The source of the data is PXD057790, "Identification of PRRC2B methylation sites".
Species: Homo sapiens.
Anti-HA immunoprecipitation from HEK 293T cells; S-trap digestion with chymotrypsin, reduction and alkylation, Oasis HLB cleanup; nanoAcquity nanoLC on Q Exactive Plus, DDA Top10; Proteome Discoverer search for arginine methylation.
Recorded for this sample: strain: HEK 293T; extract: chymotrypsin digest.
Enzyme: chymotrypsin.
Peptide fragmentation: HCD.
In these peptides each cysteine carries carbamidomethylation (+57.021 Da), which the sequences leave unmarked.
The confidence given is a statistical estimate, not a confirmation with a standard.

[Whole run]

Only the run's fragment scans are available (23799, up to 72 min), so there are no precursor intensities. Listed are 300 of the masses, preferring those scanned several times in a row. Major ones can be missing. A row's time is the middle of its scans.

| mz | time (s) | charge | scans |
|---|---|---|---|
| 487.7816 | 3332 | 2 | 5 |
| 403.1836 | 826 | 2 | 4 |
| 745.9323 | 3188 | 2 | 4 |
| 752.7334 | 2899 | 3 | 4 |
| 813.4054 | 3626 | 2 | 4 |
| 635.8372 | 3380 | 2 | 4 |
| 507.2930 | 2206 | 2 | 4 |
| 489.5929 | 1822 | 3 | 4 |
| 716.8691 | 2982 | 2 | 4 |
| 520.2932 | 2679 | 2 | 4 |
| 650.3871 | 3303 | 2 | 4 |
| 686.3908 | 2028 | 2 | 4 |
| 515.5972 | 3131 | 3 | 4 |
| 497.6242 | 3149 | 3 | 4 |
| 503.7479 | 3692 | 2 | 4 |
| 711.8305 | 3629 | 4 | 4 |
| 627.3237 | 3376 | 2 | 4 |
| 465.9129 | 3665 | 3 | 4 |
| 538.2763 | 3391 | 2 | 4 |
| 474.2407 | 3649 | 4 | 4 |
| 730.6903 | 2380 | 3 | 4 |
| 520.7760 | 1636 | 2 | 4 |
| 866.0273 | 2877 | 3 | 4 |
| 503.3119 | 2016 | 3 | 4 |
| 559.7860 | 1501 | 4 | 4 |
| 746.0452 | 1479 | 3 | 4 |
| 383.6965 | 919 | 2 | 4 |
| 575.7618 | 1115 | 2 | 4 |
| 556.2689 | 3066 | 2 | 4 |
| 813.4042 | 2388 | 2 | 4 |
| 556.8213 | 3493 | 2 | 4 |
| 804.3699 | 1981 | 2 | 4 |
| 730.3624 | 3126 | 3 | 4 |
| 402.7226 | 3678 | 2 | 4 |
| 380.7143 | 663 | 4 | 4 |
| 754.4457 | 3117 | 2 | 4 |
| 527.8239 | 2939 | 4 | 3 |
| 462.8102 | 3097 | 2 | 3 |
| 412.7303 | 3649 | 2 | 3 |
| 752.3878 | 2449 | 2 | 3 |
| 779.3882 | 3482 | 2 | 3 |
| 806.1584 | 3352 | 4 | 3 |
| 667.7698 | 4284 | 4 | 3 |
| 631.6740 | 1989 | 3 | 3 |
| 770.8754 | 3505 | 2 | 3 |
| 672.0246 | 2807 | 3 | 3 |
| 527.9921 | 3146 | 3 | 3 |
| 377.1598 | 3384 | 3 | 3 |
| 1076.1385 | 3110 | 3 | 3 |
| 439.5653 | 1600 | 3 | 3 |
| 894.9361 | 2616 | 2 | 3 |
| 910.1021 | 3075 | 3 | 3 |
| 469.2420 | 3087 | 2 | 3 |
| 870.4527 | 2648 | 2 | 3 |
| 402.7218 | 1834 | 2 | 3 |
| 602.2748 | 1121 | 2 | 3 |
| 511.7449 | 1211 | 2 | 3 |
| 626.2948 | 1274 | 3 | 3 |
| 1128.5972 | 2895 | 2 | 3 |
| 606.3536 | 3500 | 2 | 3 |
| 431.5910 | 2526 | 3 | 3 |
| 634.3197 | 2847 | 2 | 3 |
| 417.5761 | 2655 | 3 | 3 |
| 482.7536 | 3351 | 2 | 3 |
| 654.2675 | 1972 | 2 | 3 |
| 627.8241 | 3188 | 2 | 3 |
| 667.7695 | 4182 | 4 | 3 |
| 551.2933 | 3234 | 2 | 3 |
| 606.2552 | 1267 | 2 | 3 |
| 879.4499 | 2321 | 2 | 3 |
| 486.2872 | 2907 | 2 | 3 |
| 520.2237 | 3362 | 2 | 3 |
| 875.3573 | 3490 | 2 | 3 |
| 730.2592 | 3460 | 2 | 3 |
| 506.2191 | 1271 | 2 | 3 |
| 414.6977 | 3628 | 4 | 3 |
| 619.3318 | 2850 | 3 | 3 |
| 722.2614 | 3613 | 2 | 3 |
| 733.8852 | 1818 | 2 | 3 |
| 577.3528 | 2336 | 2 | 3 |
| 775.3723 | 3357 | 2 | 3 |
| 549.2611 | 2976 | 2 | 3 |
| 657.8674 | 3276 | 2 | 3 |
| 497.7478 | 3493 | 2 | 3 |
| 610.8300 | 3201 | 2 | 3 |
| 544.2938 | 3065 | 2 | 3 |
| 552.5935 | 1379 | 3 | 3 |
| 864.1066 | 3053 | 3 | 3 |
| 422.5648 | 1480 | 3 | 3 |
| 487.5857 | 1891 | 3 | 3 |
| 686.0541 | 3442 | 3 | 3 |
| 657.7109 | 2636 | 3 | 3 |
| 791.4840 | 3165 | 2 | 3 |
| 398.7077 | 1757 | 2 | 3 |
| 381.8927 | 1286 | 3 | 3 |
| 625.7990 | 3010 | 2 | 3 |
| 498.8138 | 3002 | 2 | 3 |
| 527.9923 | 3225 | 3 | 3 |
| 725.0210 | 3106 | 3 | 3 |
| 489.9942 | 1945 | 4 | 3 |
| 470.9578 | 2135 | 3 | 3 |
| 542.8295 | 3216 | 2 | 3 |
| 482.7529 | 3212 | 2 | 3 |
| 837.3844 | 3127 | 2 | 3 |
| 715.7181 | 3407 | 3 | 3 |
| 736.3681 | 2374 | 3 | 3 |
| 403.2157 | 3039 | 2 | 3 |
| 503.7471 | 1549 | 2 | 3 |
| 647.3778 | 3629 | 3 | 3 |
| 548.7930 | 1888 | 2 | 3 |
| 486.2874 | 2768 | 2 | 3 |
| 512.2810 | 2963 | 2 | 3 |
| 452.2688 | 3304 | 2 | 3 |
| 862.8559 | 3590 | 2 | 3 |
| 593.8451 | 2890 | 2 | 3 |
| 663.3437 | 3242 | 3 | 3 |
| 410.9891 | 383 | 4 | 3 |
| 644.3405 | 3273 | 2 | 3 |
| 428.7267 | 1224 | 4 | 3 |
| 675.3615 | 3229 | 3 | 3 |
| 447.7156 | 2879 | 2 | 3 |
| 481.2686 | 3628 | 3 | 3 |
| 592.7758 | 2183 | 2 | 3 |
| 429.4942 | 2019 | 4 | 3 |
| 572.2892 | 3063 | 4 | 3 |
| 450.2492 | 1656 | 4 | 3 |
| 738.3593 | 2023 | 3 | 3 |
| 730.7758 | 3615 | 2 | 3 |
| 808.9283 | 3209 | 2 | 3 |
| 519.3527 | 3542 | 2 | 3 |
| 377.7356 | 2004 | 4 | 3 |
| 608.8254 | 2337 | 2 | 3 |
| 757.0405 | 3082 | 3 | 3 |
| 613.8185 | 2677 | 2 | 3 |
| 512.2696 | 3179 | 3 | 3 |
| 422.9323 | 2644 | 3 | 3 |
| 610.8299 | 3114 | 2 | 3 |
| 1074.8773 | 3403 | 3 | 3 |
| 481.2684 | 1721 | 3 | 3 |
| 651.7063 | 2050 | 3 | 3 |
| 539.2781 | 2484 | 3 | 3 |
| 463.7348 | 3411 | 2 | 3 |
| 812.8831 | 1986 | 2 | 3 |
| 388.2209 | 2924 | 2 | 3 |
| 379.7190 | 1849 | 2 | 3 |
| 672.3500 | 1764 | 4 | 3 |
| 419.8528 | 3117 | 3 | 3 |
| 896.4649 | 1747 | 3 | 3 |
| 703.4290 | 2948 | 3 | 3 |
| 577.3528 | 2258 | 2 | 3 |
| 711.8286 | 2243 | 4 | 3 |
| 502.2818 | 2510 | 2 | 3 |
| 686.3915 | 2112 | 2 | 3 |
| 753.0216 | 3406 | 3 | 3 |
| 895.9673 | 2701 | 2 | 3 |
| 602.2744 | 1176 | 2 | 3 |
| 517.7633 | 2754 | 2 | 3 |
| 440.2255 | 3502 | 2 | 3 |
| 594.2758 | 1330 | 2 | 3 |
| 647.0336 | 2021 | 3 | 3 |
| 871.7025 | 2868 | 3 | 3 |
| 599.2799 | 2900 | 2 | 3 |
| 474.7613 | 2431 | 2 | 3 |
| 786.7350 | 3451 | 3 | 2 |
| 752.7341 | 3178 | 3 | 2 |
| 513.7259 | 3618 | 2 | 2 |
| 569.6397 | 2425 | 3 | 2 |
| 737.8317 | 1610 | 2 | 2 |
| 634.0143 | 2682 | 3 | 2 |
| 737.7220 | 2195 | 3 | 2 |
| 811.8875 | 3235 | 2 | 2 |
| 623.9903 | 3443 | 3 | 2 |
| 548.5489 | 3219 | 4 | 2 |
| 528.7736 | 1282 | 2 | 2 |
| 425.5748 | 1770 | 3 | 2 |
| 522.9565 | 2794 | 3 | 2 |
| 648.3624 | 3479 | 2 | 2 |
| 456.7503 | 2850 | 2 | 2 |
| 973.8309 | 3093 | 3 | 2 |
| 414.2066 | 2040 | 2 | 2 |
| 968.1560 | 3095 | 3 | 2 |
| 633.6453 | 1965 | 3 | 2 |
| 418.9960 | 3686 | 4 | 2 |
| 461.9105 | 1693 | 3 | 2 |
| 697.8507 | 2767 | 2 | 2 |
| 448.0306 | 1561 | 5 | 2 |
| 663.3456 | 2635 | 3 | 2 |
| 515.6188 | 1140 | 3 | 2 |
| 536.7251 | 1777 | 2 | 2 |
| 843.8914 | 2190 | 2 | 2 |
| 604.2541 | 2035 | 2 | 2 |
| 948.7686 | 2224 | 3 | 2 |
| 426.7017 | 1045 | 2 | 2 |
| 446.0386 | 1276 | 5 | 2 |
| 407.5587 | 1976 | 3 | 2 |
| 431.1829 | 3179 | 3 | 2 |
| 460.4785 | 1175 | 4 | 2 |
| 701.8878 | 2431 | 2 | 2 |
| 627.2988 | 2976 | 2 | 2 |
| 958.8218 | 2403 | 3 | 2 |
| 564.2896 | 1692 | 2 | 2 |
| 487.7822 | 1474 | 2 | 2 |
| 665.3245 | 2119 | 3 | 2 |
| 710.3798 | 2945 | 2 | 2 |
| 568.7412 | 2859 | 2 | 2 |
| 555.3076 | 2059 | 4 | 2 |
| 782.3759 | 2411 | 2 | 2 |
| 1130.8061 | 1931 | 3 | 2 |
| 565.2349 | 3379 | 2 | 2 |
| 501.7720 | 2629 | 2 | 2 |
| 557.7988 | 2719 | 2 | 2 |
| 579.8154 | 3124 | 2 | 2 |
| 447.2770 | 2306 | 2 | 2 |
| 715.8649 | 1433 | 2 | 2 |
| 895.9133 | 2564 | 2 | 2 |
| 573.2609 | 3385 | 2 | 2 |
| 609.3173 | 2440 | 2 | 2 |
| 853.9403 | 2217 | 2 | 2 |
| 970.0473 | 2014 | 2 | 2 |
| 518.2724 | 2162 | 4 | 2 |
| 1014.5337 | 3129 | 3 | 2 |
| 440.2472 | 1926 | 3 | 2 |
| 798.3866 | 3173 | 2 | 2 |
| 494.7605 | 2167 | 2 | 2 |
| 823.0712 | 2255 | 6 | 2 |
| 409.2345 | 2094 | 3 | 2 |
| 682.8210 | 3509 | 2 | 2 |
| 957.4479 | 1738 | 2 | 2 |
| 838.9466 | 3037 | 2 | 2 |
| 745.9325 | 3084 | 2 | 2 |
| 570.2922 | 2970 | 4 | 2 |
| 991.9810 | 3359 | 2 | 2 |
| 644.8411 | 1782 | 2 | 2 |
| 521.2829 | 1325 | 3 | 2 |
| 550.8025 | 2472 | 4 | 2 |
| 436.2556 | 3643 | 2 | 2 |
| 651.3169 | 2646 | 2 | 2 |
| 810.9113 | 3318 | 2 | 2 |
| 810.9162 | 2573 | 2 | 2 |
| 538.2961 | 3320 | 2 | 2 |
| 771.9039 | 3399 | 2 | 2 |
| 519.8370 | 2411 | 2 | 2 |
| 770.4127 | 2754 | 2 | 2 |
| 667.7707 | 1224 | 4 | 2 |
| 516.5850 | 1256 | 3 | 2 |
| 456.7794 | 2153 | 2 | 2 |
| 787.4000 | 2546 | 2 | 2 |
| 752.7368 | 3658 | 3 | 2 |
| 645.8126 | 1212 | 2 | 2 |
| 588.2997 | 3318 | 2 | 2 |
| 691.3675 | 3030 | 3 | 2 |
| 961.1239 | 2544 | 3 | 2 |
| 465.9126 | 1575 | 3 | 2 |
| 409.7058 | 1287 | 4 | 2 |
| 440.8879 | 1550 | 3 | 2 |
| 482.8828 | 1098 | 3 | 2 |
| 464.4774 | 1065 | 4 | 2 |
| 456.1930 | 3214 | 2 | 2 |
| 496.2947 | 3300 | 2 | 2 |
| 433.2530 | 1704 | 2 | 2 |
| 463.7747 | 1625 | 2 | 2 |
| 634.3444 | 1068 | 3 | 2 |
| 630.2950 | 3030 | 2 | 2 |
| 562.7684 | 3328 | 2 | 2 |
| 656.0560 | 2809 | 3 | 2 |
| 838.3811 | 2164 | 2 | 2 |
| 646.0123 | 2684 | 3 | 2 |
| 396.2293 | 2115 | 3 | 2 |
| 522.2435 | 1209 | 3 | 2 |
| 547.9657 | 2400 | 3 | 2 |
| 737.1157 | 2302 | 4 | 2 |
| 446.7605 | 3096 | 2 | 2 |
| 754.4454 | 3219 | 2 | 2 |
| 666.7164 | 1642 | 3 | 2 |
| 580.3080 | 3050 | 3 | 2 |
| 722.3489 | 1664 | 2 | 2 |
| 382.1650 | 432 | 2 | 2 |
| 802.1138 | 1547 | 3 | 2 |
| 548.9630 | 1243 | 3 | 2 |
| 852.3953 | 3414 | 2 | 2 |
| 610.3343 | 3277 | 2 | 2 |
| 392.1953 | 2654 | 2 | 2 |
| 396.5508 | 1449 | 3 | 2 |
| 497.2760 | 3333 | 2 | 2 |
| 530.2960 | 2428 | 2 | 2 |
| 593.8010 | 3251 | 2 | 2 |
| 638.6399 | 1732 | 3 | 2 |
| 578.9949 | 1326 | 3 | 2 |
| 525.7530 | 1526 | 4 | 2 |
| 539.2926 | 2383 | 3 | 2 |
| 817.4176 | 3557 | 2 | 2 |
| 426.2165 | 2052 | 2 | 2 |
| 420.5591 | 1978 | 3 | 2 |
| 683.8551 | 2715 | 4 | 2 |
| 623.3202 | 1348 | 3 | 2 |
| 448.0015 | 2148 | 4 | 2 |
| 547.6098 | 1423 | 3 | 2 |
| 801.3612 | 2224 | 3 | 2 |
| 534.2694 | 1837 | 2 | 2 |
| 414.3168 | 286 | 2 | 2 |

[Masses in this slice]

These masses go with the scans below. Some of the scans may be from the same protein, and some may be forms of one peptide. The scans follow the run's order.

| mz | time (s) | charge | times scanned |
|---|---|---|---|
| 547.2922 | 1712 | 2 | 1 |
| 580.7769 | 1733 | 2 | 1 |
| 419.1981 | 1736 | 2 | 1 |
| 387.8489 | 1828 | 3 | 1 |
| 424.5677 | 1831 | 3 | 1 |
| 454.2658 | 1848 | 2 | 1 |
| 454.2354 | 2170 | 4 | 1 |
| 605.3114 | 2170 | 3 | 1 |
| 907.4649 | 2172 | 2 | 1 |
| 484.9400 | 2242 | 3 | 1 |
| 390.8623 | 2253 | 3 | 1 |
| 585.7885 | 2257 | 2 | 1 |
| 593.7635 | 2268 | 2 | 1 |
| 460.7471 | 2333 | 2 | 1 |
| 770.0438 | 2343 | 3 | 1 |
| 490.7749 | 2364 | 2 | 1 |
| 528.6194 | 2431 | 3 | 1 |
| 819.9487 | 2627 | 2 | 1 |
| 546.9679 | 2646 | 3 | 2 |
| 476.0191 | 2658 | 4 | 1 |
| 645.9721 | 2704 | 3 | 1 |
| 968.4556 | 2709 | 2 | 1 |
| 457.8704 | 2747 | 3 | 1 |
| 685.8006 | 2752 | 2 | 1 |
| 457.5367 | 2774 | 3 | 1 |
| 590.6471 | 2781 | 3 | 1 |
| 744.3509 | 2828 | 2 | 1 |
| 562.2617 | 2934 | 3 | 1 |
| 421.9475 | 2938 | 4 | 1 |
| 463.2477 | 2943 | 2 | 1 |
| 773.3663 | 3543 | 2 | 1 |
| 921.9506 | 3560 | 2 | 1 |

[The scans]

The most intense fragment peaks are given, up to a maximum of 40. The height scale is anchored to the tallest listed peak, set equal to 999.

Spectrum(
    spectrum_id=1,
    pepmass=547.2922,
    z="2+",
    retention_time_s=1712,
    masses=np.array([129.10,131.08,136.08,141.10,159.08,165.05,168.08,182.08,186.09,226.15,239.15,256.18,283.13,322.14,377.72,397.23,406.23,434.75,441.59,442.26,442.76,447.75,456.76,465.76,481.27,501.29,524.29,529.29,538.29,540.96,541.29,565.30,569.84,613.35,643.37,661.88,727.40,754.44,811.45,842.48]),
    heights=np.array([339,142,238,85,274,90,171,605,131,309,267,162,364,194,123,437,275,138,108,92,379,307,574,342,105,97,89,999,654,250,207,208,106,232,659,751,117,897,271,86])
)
Putative peptide: VRWSPKGTY
Confidence: 99%
Other candidates: -
Source protein: Eukaryotic translation initiation factor 3 subunit B (EIF3B, P55884)
Ion assignments: int. GT-CO 131.08, immonium Y 136.08, int. GT 159.08, y1 182.08, int. PK 226.15, b2-NH3 239.15, b2 256.18, y2 283.13, y3-H2O 322.14, b6^2 377.72, b7-H2O^2 397.23, b7^2 406.23, b3 442.26, b8-H2O^2 447.75, b8^2 456.76, a4 501.29, b4 529.29, p-H2O^2 538.29, y5 565.30, b6 754.44, b7 811.45

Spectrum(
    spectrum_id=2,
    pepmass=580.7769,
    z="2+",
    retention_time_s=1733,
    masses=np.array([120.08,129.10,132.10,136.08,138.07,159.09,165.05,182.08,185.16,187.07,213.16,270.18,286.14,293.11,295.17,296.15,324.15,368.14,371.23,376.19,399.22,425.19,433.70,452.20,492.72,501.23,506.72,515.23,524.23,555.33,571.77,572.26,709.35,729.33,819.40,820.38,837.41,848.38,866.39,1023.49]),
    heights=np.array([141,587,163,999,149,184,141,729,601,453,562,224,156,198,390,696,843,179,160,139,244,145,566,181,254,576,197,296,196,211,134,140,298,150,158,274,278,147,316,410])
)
Putative peptide: HWQKNGDYL
Confidence: 99%
Other candidates: -
Source protein: Eukaryotic translation initiation factor 3 subunit B (EIF3B, P55884)
Ion assignments: y1 132.10, immonium Y 136.08, immonium W 159.09, y2 295.17, a2 296.15, b2 324.15, b6^2 376.19, b7-NH3^2 425.19, b7^2 433.70, b3 452.20, b8-NH3^2 506.72, b8^2 515.23, p-H2O^2 571.77, p-NH3^2 572.26, y6 709.35, y7-H2O 819.40, y7-NH3 820.38, y7 837.41, b7-H2O 848.38, b7 866.39, y8 1023.49

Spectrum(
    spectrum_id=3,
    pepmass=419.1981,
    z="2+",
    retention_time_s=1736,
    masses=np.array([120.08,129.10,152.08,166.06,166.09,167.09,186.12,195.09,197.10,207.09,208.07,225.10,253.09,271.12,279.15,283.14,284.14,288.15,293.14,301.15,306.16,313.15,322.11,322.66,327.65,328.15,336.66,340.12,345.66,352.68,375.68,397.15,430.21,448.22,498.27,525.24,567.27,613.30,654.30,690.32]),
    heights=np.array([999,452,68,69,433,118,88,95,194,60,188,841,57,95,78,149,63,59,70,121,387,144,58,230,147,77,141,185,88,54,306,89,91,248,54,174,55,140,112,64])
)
Putative peptide: SHDGKFF
Confidence: 99%
Other candidates: -
Source protein: Eukaryotic translation initiation factor 3 subunit B (EIF3B, P55884)
Ion assignments: immonium F 120.08, y1 166.09, int. GK 186.12, a2 197.10, b2-H2O 207.09, b2 225.10, int. HD 253.09, int. DGK 301.15, y2 313.15, b3-H2O 322.11, b6-H2O^2 327.65, b6^2 336.66, b3 340.12, y6^2 375.68, b4 397.15, int. DGKF 448.22, y4 498.27, b5 525.24, y5 613.30, b6-H2O 654.30

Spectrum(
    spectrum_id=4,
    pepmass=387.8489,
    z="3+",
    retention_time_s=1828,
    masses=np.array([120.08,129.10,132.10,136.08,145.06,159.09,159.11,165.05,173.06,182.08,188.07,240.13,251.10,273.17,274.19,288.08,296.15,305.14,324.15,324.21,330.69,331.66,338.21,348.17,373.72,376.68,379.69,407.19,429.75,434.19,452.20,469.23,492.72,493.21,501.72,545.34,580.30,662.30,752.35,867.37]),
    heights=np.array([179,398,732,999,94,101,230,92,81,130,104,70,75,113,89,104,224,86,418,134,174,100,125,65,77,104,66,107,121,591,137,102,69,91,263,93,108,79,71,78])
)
Relative to scan 2, this peptide measures about 0.99 Da heavier. Recurring here: scan 2's b2, b3 and y1. Shifted by that mass, divided by the ion's charge: that scan's b6^2 to 376.68, b7 to 867.37, b7^2 to 434.19.
Putative peptide: HWQKN[Deamidated]GDYL
Confidence: 98%
Other candidates: -
Source protein: Eukaryotic translation initiation factor 3 subunit B (EIF3B, P55884)
Ion assignments: y1 132.10, immonium Y 136.08, int. N[Deamidated]G-CO 145.06, immonium W 159.09, int. N[Deamidated]G 173.06, int. N[Deamidated]GD 288.08, a2 296.15, b2 324.15, b5^2 348.17, b6^2 376.68, b7^2 434.19, b3 452.20, b4 580.30, b6 752.35, b7 867.37

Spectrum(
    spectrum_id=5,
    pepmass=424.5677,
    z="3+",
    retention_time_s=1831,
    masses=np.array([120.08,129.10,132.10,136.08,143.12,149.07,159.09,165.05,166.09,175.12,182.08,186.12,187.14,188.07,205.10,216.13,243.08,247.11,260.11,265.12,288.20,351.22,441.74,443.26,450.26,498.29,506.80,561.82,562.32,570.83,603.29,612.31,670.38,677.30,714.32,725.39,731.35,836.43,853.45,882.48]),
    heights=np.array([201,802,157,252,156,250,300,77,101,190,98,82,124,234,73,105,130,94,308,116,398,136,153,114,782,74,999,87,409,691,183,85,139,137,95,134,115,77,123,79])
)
Putative peptide: MQLPTRQEIR
Confidence: 99%
Other candidates: -
Source protein: Eukaryotic translation initiation factor 3 subunit B (EIF3B, P55884)
Ion assignments: y1 175.12, b2-NH3 243.08, b2 260.11, y2 288.20, y7-NH3^2 441.74, y7^2 450.26, y8-NH3^2 498.29, y8^2 506.80, y9-H2O^2 561.82, y9-NH3^2 562.32, y9^2 570.83, int. PTRQE 612.31, int. PTRQEI 725.39, y7-NH3 882.48

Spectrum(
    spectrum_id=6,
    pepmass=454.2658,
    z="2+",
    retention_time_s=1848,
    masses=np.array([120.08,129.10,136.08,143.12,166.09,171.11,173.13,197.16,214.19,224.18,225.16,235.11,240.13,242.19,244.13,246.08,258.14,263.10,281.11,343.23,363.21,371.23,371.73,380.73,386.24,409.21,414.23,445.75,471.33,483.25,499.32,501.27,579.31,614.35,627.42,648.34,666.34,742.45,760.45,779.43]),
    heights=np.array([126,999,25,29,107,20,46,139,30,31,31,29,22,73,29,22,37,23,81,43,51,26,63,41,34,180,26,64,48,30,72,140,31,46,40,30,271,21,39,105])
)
Putative peptide: KISGIKDF
Confidence: 99%
Other candidates: -
Source protein: Eukaryotic translation initiation factor 3 subunit B (EIF3B, P55884)
Ion assignments: immonium F 120.08, int. GI-CO 143.12, y1 166.09, int. GI 171.11, a2 214.19, b2-H2O 224.18, b2-NH3 225.16, int. ISG-H2O 240.13, b2 242.19, int. KD 244.13, int. ISG 258.14, y2-H2O 263.10, y2 281.11, b7-NH3^2 363.21, int. ISGI 371.23, b7^2 371.73, b4 386.24, y3 409.21, int. GIKD 414.23, p-NH3^2 445.75, a5 471.33, b5 499.32, y5 579.31, b6 627.42, y6-H2O 648.34, y6 666.34, b7 742.45, y7 779.43

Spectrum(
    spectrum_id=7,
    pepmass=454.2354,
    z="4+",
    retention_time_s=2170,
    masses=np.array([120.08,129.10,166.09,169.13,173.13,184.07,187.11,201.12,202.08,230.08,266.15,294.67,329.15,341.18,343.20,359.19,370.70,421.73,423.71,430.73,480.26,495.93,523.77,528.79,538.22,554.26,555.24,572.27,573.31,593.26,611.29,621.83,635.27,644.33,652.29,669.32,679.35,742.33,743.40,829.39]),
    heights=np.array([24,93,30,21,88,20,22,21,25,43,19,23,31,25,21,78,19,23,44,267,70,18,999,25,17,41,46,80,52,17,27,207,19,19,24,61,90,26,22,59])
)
Putative peptide: NDVKDPVSIEERARW
Confidence: 99%
Other candidates: -
Source protein: Eukaryotic translation initiation factor 3 subunit B (EIF3B, P55884)
Ion assignments: int. SI-CO 173.13, int. VS 187.11, int. SI 201.12, a2 202.08, b2 230.08, y4^2 294.67, b3 329.15, int. KDP 341.18, int. DVK 343.20, y5^2 359.19, y6^2 423.71, y7^2 480.26, y12^3 495.93, y8^2 523.77, b5-H2O 554.26, b5-NH3 555.24, b5 572.27, y9^2 573.31, y10^2 621.83, b6-NH3 652.29, b6 669.32, y11^2 679.35, y6-NH3 829.39

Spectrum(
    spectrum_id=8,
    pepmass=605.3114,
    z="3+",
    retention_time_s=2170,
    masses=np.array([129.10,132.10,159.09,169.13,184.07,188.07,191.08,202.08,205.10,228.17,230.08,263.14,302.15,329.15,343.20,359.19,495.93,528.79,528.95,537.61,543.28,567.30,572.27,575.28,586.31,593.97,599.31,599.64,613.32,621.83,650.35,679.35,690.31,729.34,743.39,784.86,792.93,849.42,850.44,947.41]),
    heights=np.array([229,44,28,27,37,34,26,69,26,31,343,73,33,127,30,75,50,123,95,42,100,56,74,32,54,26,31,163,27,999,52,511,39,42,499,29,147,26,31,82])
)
Same neutral mass as scan 7, in a different charge state and at about the same time. Shared peaks include that scan's b2, b3, b5, y5^2, y10^2, y11^2 and y12^3.
Putative peptide: NDVKDPVSIEERARW
Confidence: 99%
Other candidates: -
Source protein: Eukaryotic translation initiation factor 3 subunit B (EIF3B, P55884)
Ion assignments: immonium W 159.09, a2 202.08, y1 205.10, int. VK 228.17, b2 230.08, b3 329.15, int. DVK 343.20, y5^2 359.19, y12^3 495.93, y13^3 528.95, y14^3 567.30, b5 572.27, p-H2O^3 599.31, p-NH3^3 599.64, y10-NH3^2 613.32, y10^2 621.83, y11^2 679.35, y12^2 743.39, y13^2 792.93, y14^2 850.44

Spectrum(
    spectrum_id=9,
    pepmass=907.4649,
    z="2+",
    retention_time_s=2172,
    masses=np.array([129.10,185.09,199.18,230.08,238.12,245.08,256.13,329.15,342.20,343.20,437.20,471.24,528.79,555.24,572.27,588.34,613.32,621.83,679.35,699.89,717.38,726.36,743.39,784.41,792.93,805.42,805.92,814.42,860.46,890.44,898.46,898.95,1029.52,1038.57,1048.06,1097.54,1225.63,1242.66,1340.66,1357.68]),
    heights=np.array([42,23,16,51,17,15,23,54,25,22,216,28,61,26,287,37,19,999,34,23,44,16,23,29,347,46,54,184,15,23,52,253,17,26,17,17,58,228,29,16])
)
Same neutral mass as scan 7, at another charge and at about the same time. Recurring here: that scan's b2, b3, b5, y10^2 and y11^2.
Putative peptide: NDVKDPVSIEERARW
Confidence: 99%
Other candidates: -
Source protein: Eukaryotic translation initiation factor 3 subunit B (EIF3B, P55884)
Ion assignments: b2 230.08, b3 329.15, int. DVK 343.20, b5-NH3 555.24, b5 572.27, y4 588.34, y10-NH3^2 613.32, y10^2 621.83, y11^2 679.35, y5 717.38, y12^2 743.39, y13-NH3^2 784.41, y13^2 792.93, b14^2 805.42, b14^2 13C 805.92, p-H2O^2 898.46, p-NH3^2 898.95, y8-NH3 1029.52, b10 1097.54, y10-NH3 1225.63, y10 1242.66, y11-NH3 1340.66, y11 1357.68

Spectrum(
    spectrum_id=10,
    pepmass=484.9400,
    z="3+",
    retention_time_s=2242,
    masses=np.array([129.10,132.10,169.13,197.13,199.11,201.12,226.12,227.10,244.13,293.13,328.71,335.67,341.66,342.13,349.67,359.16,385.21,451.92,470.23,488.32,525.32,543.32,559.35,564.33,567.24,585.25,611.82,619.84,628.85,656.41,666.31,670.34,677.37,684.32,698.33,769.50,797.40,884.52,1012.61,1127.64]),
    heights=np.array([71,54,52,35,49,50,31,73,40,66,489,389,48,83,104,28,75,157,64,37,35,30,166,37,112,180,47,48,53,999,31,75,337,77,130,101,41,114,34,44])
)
Putative peptide: VPEDKDIPARVTL
Confidence: 99%
Other candidates: -
Source protein: Eukaryotic translation initiation factor 3 subunit B (EIF3B, P55884)
Ion assignments: y1 132.10, a2 169.13, b2 197.13, int. PE-CO 199.11, int. VT 201.12, int. PE 227.10, int. DK 244.13, y6^2 328.71, int. PED 342.13, int. DKD 359.16, y12^3 451.92, y4 488.32, int. PARVT 525.32, y5 559.35, y10^2 564.33, int. PEDKD 585.25, y11-H2O^2 619.84, y11^2 628.85, y6 656.41, b6-H2O 666.31, y12^2 677.37, b6 684.32, int. PEDKDI 698.33, y7 769.50, b7 797.40, y8 884.52, y9 1012.61, y10 1127.64

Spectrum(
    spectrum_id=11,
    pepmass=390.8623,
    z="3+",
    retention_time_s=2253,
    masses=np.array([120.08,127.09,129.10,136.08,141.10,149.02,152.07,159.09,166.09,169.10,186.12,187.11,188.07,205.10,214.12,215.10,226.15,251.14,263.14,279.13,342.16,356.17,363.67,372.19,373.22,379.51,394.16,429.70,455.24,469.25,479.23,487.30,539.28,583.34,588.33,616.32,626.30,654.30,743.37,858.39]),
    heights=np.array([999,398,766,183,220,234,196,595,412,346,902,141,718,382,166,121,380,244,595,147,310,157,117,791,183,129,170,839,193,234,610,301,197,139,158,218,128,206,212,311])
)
Putative peptide: NVVDCKLHW
Confidence: 99%
Other candidates: -
Source protein: Eukaryotic translation initiation factor 3 subunit B (EIF3B, P55884)
Ion assignments: immonium W 159.09, a2 186.12, int. VD-CO 187.11, y1 205.10, b2 214.12, int. VD 215.10, y2 342.16, y5-NH3^2 363.67, y5^2 372.19, y6^2 429.70, y3 455.24, y7^2 479.23, int. CKLH 539.28, y4 583.34, y5 743.37, y6 858.39

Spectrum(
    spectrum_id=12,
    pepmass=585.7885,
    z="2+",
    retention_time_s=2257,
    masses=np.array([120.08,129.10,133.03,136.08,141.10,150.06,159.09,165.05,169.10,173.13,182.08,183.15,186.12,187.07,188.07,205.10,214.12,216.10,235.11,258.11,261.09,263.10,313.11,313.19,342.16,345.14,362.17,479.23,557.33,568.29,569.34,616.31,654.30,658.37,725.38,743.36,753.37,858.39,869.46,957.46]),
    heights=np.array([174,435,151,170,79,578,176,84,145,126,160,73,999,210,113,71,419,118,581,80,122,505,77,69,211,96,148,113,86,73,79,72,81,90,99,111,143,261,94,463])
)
Same neutral mass as scan 11, in a different charge state and at about the same time. The peaks in common include scan 11's b2, y1, y2, y5, y6 and y7^2.
Putative peptide: NVVDCKLHW
Confidence: 99%
Other candidates: -
Source protein: Eukaryotic translation initiation factor 3 subunit B (EIF3B, P55884)
Ion assignments: immonium W 159.09, a2 186.12, y1 205.10, b2 214.12, b3 313.19, y2 342.16, y7^2 479.23, y5 743.36, y6 858.39, y7 957.46

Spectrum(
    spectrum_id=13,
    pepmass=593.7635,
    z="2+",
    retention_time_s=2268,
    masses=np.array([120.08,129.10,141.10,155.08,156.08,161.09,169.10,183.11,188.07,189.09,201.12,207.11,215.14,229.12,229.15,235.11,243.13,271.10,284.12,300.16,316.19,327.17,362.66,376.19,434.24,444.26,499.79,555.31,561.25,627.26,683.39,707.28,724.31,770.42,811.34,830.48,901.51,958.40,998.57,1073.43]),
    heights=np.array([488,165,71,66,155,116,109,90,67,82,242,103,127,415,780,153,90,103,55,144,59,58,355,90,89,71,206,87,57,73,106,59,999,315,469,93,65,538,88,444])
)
Putative peptide: IDFSPCERY
Confidence: 99%
Other candidates: -
Source protein: Eukaryotic translation initiation factor 3 subunit B (EIF3B, P55884)
Ion assignments: immonium F 120.08, a2 201.12, int. FS-CO 207.11, b2 229.12, int. FS 235.11, y5^2 362.66, b3 376.19, y4 627.26, y5-NH3 707.28, y5 724.31, y6 811.34, y7 958.40, y8 1073.43

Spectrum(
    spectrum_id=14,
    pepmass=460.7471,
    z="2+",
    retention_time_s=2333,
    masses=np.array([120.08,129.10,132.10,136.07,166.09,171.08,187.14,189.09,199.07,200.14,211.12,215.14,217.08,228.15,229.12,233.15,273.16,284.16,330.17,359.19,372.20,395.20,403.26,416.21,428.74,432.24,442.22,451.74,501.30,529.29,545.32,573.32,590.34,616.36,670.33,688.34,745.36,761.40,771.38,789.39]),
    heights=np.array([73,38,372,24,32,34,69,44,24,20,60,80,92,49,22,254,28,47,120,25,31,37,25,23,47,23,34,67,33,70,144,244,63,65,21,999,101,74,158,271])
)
Putative peptide: ARMTLDTL
Confidence: 90%
Other candidates: -
Source protein: Eukaryotic translation initiation factor 3 subunit B (EIF3B, P55884)
Ion assignments: y1 132.10, int. DT-CO 189.09, int. DT-H2O 199.07, b2-NH3 211.12, y2-H2O 215.14, int. DT 217.08, b2 228.15, int. LD 229.12, y2 233.15, y3-H2O 330.17, b3 359.19, b7^2 395.20, b4-H2O 442.22, p-H2O^2 451.74, a5 545.32, b5 573.32, b6-H2O 670.33, b6 688.34, a7 761.40, b7-H2O 771.38, b7 789.39

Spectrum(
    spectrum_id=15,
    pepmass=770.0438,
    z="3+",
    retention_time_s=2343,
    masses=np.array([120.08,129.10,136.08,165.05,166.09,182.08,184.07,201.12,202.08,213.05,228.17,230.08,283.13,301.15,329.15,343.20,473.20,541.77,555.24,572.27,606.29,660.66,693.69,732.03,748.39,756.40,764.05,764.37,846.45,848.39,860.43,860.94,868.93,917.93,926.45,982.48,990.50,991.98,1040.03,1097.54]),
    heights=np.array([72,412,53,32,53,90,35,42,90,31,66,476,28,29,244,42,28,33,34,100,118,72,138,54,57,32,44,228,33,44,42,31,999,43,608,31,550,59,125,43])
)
Against scan 9, this peptide measures about 494.19 Da heavier. The peaks in common include scan 9's b2, b3, b5 and b10. Shifted by that mass, divided by the ion's charge: that scan's y10^2 to 868.93 (y14^2 here), y12^2 to 990.50 (y16^2 here), y13^2 to 1040.03 (y17^2 here).
Putative peptide: NDVKDPVSIEERARWTETY
Confidence: 90%
Other candidates: -
Source protein: Eukaryotic translation initiation factor 3 subunit B (EIF3B, P55884)
Ion assignments: immonium Y 136.08, y1 182.08, int. SI 201.12, a2 202.08, b2-NH3 213.05, int. VK 228.17, b2 230.08, y2 283.13, a3 301.15, b3 329.15, int. DVK 343.20, y8^2 541.77, b5-NH3 555.24, b5 572.27, y9^2 606.29, y16^3 660.66, y17^3 693.69, y18^3 732.03, p-H2O^3 764.05, p-NH3^3 764.37, y14-NH3^2 860.43, y14^2 868.93, y15-NH3^2 917.93, y7 926.45, y16^2 990.50, y17^2 1040.03, b10 1097.54

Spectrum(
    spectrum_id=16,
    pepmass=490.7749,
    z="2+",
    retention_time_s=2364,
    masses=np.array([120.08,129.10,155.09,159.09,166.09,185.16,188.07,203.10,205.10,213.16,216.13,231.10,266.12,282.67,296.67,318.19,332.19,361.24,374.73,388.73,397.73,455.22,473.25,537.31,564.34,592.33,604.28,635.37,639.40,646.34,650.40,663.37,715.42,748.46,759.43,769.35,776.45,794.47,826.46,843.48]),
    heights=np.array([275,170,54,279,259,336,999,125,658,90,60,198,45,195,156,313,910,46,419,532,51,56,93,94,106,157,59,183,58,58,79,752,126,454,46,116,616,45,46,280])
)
Putative peptide: HQRGIALW
Confidence: 99%
Other candidates: -
Source protein: Eukaryotic translation initiation factor 3 subunit B (EIF3B, P55884)
Ion assignments: immonium W 159.09, y1 205.10, b2 266.12, b5^2 296.67, b6^2 332.19, b7^2 388.73, a5 564.34, b5 592.33, a6 635.37, b6-NH3 646.34, b6 663.37, y6 715.42, a7 748.46, b7-NH3 759.43, b7 776.45, y7-NH3 826.46, y7 843.48

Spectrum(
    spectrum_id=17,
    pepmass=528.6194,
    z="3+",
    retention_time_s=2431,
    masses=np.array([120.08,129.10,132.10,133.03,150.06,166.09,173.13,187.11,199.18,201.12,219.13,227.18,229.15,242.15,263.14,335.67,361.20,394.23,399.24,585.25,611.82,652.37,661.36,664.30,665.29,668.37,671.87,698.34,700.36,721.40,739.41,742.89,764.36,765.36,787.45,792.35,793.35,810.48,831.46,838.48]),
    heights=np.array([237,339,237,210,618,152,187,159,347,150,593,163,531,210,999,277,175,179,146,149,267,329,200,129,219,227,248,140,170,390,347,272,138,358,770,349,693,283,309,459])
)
Against scan 10, this peptide measures about 131.04 Da heavier. Shifted by that mass, divided by the ion's charge: scan 10's y1 to 263.14 (y2 here), y6 to 787.45 (y7 here), y6^2 to 394.23 (y7^2 here), y12^2 to 742.89 (y13^2 here).
Putative peptide: VPEDKDIPARVTLM
Confidence: 90%
Other candidates: -
Source protein: Eukaryotic translation initiation factor 3 subunit B (EIF3B, P55884)
Ion assignments: y1 150.06, y2 263.14, y7^2 394.23, int. PEDKD 585.25, b12^2 661.36, int. PEDKDI 698.34, y13^2 742.89, y7 787.45

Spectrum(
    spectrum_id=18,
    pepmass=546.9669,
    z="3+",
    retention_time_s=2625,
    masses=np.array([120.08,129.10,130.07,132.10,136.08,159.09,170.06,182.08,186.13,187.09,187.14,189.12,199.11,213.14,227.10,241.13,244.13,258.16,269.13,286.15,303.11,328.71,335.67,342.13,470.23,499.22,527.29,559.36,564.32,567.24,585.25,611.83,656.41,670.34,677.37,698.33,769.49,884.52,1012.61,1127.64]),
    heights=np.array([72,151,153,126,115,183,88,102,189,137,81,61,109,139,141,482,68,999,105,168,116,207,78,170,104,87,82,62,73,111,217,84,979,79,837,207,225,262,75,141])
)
Relative to scan 10, this peptide measures about 186.08 Da heavier. Shared peaks include that scan's y6, y6^2, y7, y8, y9, y10, y10^2 and y12^2.
Putative peptide: WVPEDKDIPARVTL
Confidence: 99%
Other candidates: -
Source protein: Eukaryotic translation initiation factor 3 subunit B (EIF3B, P55884)
Ion assignments: y1 132.10, immonium W 159.09, int. PE-CO 199.11, int. PE 227.10, int. DK 244.13, a2 258.16, b2 286.15, y6^2 328.71, int. PED 342.13, y5 559.36, y10^2 564.32, int. PEDKD 585.25, y6 656.41, y12^2 677.37, int. PEDKDI 698.33, y7 769.49, y8 884.52, y9 1012.61, y10 1127.64

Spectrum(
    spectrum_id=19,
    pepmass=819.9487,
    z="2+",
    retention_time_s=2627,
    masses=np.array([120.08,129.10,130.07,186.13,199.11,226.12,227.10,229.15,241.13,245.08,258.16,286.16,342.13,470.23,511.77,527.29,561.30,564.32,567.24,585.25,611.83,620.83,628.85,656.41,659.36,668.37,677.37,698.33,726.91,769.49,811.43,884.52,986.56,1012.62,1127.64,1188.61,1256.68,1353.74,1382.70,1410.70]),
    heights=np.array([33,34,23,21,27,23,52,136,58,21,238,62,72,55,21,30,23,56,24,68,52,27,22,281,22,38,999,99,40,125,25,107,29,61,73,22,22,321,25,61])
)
Same neutral mass as scan 18, in a different charge state and at about the same time. The peaks in common include that scan's b2, y6, y7, y8, y9, y10, y10^2 and y12^2.
Putative peptide: WVPEDKDIPARVTL
Confidence: 99%
Other candidates: -
Source protein: Eukaryotic translation initiation factor 3 subunit B (EIF3B, P55884)
Ion assignments: int. PE-CO 199.11, int. PE 227.10, int. ED 245.08, a2 258.16, b2 286.16, int. PED 342.13, int. PEDK 470.23, y10^2 564.32, int. PEDKD 585.25, y11^2 628.85, y6 656.41, y12-H2O^2 668.37, y12^2 677.37, int. PEDKDI 698.33, y13^2 726.91, y7 769.49, p-NH3^2 811.43, y8 884.52, y9 1012.62, y10 1127.64, y11 1256.68, y12 1353.74

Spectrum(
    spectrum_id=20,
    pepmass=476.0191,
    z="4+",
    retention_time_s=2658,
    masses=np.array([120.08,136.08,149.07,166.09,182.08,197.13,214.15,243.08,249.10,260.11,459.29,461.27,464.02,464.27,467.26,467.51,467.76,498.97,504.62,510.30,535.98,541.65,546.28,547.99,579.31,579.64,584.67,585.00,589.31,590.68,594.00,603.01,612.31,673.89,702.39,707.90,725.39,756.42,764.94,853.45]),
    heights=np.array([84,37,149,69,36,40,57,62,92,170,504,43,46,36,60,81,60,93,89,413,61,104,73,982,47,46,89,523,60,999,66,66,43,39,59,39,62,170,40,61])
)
Putative peptide: MQLPTRQEIRVRNLF
Confidence: 90%
Other candidates: -
Source protein: Eukaryotic translation initiation factor 3 subunit B (EIF3B, P55884)
Ion assignments: immonium F 120.08, y1 166.09, b2-NH3 243.08, b2 260.11, y7^2 459.29, y12^3 510.30, y13^3 547.99, y14^3 590.68, int. PTRQE 612.31, y11-NH3^2 707.90, int. PTRQEI 725.39, y12-NH3^2 756.42, y12^2 764.94

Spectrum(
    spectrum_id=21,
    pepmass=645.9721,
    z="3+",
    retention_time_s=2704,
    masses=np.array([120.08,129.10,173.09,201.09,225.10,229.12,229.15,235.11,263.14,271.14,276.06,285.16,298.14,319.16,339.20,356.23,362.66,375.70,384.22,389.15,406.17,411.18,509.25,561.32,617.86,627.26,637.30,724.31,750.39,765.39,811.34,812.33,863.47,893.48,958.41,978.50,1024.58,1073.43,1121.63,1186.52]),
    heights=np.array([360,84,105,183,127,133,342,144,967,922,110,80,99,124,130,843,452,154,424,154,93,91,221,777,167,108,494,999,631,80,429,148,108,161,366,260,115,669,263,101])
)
Compared with scan 13, the neutral mass is about 749.38 Da heavier. Recurring here: scan 13's y4, y5, y5^2, y6, y7 and y8. Moved by the same mass: that scan's b2 to 978.50 (b9 here).
Putative peptide: SHQGVQLIDFSPCERY
Confidence: 99%
Other candidates: -
Source protein: Eukaryotic translation initiation factor 3 subunit B (EIF3B, P55884)
Ion assignments: immonium F 120.08, b2 225.10, int. ID 229.12, int. FS 235.11, int. QGV 285.16, b6^2 319.16, y5^2 362.66, b7^2 375.70, y6^2 406.17, b5 509.25, y4 627.26, b6 637.30, y5 724.31, b7 750.39, y6 811.34, b8 863.47, y7 958.41, b9 978.50, y8 1073.43, y9 1186.52

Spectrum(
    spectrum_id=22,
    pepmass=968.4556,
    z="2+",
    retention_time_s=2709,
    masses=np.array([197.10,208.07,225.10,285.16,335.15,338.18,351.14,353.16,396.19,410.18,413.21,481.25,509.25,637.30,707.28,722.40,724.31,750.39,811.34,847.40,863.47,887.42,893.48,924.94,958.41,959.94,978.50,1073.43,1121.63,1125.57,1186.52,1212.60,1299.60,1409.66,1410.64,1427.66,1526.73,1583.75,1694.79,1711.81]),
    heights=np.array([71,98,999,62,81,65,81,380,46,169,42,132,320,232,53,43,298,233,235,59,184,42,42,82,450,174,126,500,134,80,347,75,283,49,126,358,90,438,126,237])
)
Same neutral mass as scan 21, in a different charge state and at about the same time. Recurring here: that scan's b7, b8, b9, y5, y6, y7, y8 and y9.
Putative peptide: SHQGVQLIDFSPCERY
Confidence: 99%
Other candidates: -
Source protein: Eukaryotic translation initiation factor 3 subunit B (EIF3B, P55884)
Ion assignments: a2 197.10, b2 225.10, int. QGV 285.16, b3-H2O 335.15, y2 338.18, b3 353.16, b4 410.18, int. QGVQ 413.21, a5 481.25, b5 509.25, b6 637.30, y5-NH3 707.28, a7 722.40, y5 724.31, b7 750.39, y6 811.34, y14-H2O^2 847.40, b8 863.47, y15^2 924.94, y7 958.41, p-NH3^2 959.94, b9 978.50, y8 1073.43, b10 1125.57, y9 1186.52, b11 1212.60, y10 1299.60, y11-H2O 1409.66, y11-NH3 1410.64, y11 1427.66, y12 1526.73, y13 1583.75, y14-NH3 1694.79, y14 1711.81

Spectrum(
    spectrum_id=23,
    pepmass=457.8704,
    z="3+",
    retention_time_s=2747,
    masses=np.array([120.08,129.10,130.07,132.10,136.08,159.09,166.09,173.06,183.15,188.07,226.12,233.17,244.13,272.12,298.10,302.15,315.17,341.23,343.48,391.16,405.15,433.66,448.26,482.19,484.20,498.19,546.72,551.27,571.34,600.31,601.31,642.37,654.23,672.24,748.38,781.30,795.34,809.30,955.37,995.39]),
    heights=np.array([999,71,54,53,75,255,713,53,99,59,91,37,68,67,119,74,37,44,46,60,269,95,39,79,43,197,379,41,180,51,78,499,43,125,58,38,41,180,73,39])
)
Putative peptide: HCESSAHWPIF as its M+1 isotope
Confidence: 99%
Other candidates: -
Source protein: Eukaryotic translation initiation factor 3 subunit B (EIF3B, P55884)
Ion assignments: immonium F 120.08, immonium W 159.09, y1 166.09, b2 298.10, b7^2 405.15, b8^2 498.19, b9^2 546.72, b6-H2O 654.23, b6 672.24, a7 781.30, b7 809.30, b8 995.39

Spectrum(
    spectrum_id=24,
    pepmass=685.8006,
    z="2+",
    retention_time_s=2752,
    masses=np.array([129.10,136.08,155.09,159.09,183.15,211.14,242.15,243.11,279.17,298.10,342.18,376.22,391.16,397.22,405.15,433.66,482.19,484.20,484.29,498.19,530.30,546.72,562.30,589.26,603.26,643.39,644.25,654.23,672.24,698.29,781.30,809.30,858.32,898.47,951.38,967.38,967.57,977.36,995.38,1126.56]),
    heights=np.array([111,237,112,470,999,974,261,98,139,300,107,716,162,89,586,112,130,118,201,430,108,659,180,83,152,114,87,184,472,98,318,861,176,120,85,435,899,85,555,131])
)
Putative peptide: HCESSAHWPIF
Confidence: 99%
Other candidates: -
Source protein: Eukaryotic translation initiation factor 3 subunit B (EIF3B, P55884)
Ion assignments: immonium W 159.09, int. PI-CO 183.15, int. PI 211.14, y2 279.17, b2 298.10, y3 376.22, int. WPI 397.22, b7^2 405.15, b8^2 498.19, b9^2 546.72, y4 562.30, b10^2 603.26, a6 644.25, b6-H2O 654.23, b6 672.24, a7 781.30, b7 809.30, a8 967.38, b8-H2O 977.36, b8 995.38

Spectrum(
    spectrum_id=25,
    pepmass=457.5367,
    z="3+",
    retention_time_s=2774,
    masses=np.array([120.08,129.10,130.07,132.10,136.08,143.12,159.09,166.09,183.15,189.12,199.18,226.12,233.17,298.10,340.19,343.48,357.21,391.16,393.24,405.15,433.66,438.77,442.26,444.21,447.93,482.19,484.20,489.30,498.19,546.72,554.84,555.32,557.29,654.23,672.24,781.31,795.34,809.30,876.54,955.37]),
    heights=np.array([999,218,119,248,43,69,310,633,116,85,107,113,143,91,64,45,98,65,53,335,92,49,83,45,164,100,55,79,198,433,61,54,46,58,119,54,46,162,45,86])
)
The same neutral mass as scan 24, in a different charge state and at about the same time. Shared peaks include scan 24's b2, b6, b7, b7^2, b8^2 and b9^2.
Putative peptide: HCESSAHWPIF
Confidence: 99%
Other candidates: -
Source protein: Eukaryotic translation initiation factor 3 subunit B (EIF3B, P55884)
Ion assignments: immonium F 120.08, immonium W 159.09, y1 166.09, b2 298.10, b7^2 405.15, b8^2 498.19, b9^2 546.72, b6-H2O 654.23, b6 672.24, a7 781.31, b7 809.30

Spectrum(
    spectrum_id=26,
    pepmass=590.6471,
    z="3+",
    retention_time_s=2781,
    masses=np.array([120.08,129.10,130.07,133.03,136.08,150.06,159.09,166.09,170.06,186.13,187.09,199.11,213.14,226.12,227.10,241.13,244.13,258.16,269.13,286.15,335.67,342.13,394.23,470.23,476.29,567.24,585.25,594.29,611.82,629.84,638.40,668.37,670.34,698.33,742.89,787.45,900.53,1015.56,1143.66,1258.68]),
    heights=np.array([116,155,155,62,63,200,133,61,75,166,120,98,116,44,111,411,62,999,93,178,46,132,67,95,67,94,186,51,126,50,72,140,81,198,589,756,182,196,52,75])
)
Compared with scan 19, this peptide measures about 131.04 Da heavier. The peaks in common include that scan's b2. Shifted by that mass: scan 19's y6 to 787.45 (y7 here), y7 to 900.53 (y8 here), y8 to 1015.56 (y9 here), y9 to 1143.66 (y10 here), y10 to 1258.68 (y11 here).
Putative peptide: WVPEDKDIPARVTLM
Confidence: 99%
Other candidates: -
Source protein: Eukaryotic translation initiation factor 3 subunit B (EIF3B, P55884)
Ion assignments: y1 150.06, immonium W 159.09, int. PE-CO 199.11, int. PE 227.10, int. DK 244.13, a2 258.16, b2 286.15, int. PED 342.13, y7^2 394.23, int. PEDK 470.23, int. PEDKD 585.25, y11^2 629.84, int. PARVTL 638.40, int. PEDKDI 698.33, y13^2 742.89, y7 787.45, y8 900.53, y9 1015.56, y10 1143.66, y11 1258.68

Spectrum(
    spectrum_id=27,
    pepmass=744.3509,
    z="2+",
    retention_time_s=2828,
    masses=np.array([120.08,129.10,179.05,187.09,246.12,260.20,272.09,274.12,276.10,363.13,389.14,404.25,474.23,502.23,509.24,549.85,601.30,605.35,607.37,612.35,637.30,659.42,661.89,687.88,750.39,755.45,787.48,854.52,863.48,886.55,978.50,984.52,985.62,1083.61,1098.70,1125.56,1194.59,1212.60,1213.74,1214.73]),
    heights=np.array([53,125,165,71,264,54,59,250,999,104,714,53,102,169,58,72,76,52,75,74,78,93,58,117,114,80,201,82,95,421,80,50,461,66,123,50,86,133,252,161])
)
Compared with scan 21, this peptide measures about 448.21 Da lighter. The peaks in common include scan 21's b5, b6, b7, b8 and b9. Shifted by that mass: scan 21's y4 to 179.05 (y1 here), y5 to 276.10 (y2 here), y6 to 363.13 (y3 here).
Putative peptide: SHQGVQLIDFSPC
Confidence: 99%
Other candidates: -
Source protein: Eukaryotic translation initiation factor 3 subunit B (EIF3B, P55884)
Ion assignments: immonium F 120.08, y1 179.05, y2 276.10, y3 363.13, b5 509.24, b6 637.30, b7 750.39, b8 863.48, b9 978.50, b10 1125.56, b11-H2O 1194.59, b11 1212.60

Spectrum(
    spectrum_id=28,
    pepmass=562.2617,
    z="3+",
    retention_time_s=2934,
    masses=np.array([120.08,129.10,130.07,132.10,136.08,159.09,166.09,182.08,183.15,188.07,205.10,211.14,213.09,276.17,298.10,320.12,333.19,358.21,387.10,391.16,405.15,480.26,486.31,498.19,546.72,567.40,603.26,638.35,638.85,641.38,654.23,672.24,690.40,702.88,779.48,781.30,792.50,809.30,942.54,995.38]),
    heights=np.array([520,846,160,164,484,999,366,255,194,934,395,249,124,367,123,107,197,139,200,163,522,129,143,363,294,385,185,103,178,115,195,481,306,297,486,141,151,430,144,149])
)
Relative to scan 25, this peptide measures about 314.17 Da heavier. The peaks in common include scan 25's b2, b6, b7, b7^2, b8^2 and b9^2. Moved by the same mass: scan 25's y1 to 480.26 (y3 here).
Putative peptide: HCESSAHWPIFKW
Confidence: 99%
Other candidates: -
Source protein: Eukaryotic translation initiation factor 3 subunit B (EIF3B, P55884)
Ion assignments: immonium F 120.08, immonium W 159.09, int. PI-CO 183.15, y1 205.10, int. PI 211.14, int. FK 276.17, b2 298.10, y2 333.19, int. PIF 358.21, b7^2 405.15, y3 480.26, int. PIFK 486.31, b8^2 498.19, b9^2 546.72, b10^2 603.26, b6-H2O 654.23, b6 672.24, y5 690.40, a7 781.30, b7 809.30, b8 995.38

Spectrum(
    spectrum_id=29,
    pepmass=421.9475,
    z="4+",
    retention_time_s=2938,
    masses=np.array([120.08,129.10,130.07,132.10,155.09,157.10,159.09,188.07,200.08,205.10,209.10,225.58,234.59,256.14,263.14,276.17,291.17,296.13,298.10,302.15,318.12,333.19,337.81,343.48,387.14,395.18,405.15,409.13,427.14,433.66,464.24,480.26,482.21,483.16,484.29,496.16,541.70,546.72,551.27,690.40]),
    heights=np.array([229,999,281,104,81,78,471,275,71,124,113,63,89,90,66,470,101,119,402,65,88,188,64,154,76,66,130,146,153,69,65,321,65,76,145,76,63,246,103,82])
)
The same neutral mass as scan 28, at another charge and at about the same time. The peaks in common include that scan's b2, b7^2, b9^2, y1, y2, y3 and y5.
Putative peptide: HCESSAHWPIFKW
Confidence: 99%
Other candidates: -
Source protein: Eukaryotic translation initiation factor 3 subunit B (EIF3B, P55884)
Ion assignments: immonium F 120.08, immonium W 159.09, y1 205.10, int. SAH 296.13, b2 298.10, y2 333.19, int. AHW 395.18, b7^2 405.15, b3-H2O 409.13, b3 427.14, y3 480.26, b4-H2O 496.16, b9^2 546.72, y5 690.40

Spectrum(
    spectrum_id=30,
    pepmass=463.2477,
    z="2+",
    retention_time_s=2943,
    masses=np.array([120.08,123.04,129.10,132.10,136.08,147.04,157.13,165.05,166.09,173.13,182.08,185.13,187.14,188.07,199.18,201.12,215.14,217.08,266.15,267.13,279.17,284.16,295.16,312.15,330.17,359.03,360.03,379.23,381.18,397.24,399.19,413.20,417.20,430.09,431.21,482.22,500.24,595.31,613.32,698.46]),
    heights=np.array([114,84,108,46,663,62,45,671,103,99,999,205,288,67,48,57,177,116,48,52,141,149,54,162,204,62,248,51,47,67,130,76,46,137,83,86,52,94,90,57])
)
Putative peptide: TLDTLSIY
Confidence: 99%
Other candidates: -
Source protein: Eukaryotic translation initiation factor 3 subunit B (EIF3B, P55884)
Ion assignments: immonium Y 136.08, int. LS-CO 173.13, y1 182.08, a2 187.14, int. LS 201.12, b2 215.14, int. DT 217.08, y2 295.16, b3-H2O 312.15, b3 330.17, b4-H2O 413.20, int. DTLS 417.20, b4 431.21, b6-H2O 613.32

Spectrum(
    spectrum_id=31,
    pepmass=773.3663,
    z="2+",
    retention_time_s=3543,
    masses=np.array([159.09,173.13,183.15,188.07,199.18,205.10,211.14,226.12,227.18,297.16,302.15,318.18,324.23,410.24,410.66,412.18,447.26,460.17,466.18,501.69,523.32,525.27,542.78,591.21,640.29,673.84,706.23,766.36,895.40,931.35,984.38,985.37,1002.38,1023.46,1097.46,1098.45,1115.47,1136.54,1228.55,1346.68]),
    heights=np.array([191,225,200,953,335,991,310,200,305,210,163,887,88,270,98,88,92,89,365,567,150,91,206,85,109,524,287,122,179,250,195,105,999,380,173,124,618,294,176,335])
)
Putative peptide: MDTQDDPQAIIIW
Confidence: 99%
Other candidates: -
Source protein: Eukaryotic translation initiation factor 3 subunit B (EIF3B, P55884)
Ion assignments: immonium W 159.09, int. II-CO 199.18, y1 205.10, int. PQ 226.12, int. II 227.18, int. PQA 297.16, y2 318.18, int. PQAI 410.24, int. DPQA 412.18, int. DTQD 460.17, int. PQAII 523.32, b5 591.21, b6 706.23, b8 931.35, b9-H2O 984.38, b9 1002.38, b10-H2O 1097.46, b10-NH3 1098.45, b10 1115.47, b11 1228.55

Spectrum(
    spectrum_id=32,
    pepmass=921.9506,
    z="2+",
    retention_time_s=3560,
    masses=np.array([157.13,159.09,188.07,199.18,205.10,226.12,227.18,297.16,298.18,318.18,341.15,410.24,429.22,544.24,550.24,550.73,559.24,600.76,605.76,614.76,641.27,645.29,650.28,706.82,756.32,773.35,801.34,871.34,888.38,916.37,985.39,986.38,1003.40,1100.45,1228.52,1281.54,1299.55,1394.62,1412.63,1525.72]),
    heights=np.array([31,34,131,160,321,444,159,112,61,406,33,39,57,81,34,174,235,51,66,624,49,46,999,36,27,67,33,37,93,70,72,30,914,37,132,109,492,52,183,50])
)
Compared with scan 31, the neutral mass is about 297.17 Da heavier. The peaks in common include scan 31's y1 and y2. Shifted by that mass: that scan's b5 to 888.38 (b8 here), b6 to 1003.40 (b9 here), b8 to 1228.52 (b11 here), b9 to 1299.55 (b12 here), b10 to 1412.63 (b13 here).
Putative peptide: SPLMDTQDDPQAIIIW
Confidence: 98%
Other candidates: -
Source protein: Eukaryotic translation initiation factor 3 subunit B (EIF3B, P55884)
Ion assignments: immonium W 159.09, int. II-CO 199.18, y1 205.10, int. PQ 226.12, int. II 227.18, int. PQA 297.16, b3 298.18, y2 318.18, int. DPQ 341.15, int. PQAI 410.24, b4 429.22, b5 544.24, b6 645.29, b7-NH3 756.32, b7 773.35, b8 888.38, b9-H2O 985.39, b9-NH3 986.38, b9 1003.40, b10 1100.45, b11 1228.52, b12-H2O 1281.54, b12 1299.55, b13-H2O 1394.62, b13 1412.63, b14 1525.72

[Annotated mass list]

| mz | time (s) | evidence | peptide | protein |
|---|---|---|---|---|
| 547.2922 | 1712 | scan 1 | VRWSPKGTY | EIF3B |
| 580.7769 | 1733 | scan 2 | HWQKNGDYL | EIF3B |
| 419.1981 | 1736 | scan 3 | SHDGKFF | EIF3B |
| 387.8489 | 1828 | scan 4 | HWQKN[Deamidated]GDYL | EIF3B |
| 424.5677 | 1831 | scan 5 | MQLPTRQEIR | EIF3B |
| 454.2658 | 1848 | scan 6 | KISGIKDF | EIF3B |
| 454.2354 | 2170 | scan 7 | NDVKDPVSIEERARW | EIF3B |
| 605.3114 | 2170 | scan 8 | NDVKDPVSIEERARW | EIF3B |
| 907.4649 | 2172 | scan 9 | NDVKDPVSIEERARW | EIF3B |
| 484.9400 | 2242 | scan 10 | VPEDKDIPARVTL | EIF3B |
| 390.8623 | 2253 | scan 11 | NVVDCKLHW | EIF3B |
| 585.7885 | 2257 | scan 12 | NVVDCKLHW | EIF3B |
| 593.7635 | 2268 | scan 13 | IDFSPCERY | EIF3B |
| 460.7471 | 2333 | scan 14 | ARMTLDTL | EIF3B |
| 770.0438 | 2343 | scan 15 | NDVKDPVSIEERARWTETY | EIF3B |
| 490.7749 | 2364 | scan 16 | HQRGIALW | EIF3B |
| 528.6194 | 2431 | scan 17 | VPEDKDIPARVTLM | EIF3B |
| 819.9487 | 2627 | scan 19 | WVPEDKDIPARVTL | EIF3B |
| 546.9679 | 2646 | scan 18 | WVPEDKDIPARVTL | EIF3B |
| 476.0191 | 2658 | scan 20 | MQLPTRQEIRVRNLF | EIF3B |
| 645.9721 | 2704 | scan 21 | SHQGVQLIDFSPCERY | EIF3B |
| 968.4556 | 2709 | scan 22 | SHQGVQLIDFSPCERY | EIF3B |
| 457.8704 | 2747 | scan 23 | HCESSAHWPIF as its M+1 isotope | EIF3B |
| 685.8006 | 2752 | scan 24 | HCESSAHWPIF | EIF3B |
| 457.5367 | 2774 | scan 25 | HCESSAHWPIF | EIF3B |
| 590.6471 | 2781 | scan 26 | WVPEDKDIPARVTLM | EIF3B |
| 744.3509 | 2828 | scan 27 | SHQGVQLIDFSPC | EIF3B |
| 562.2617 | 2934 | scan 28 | HCESSAHWPIFKW | EIF3B |
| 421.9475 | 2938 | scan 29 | HCESSAHWPIFKW | EIF3B |
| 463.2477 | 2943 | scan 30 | TLDTLSIY | EIF3B |
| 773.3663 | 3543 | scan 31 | MDTQDDPQAIIIW | EIF3B |
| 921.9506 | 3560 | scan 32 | SPLMDTQDDPQAIIIW | EIF3B |

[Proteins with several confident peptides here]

- Scans 1, 2, 3, 4, 5, 6, 7, 8, 9, 10, 11, 12, 13, 14, 15, 16, 17, 18, 19, 20, 21, 22, 23, 24, 25, 26, 27, 28, 29, 30, 31 and 32: 23 peptides of Eukaryotic translation initiation factor 3 subunit B (EIF3B, P55884). These scans cover residues 321-348, 353-360, 372-387, 392-407, 419-449, 463-470 and 482-526 of its 814 residues.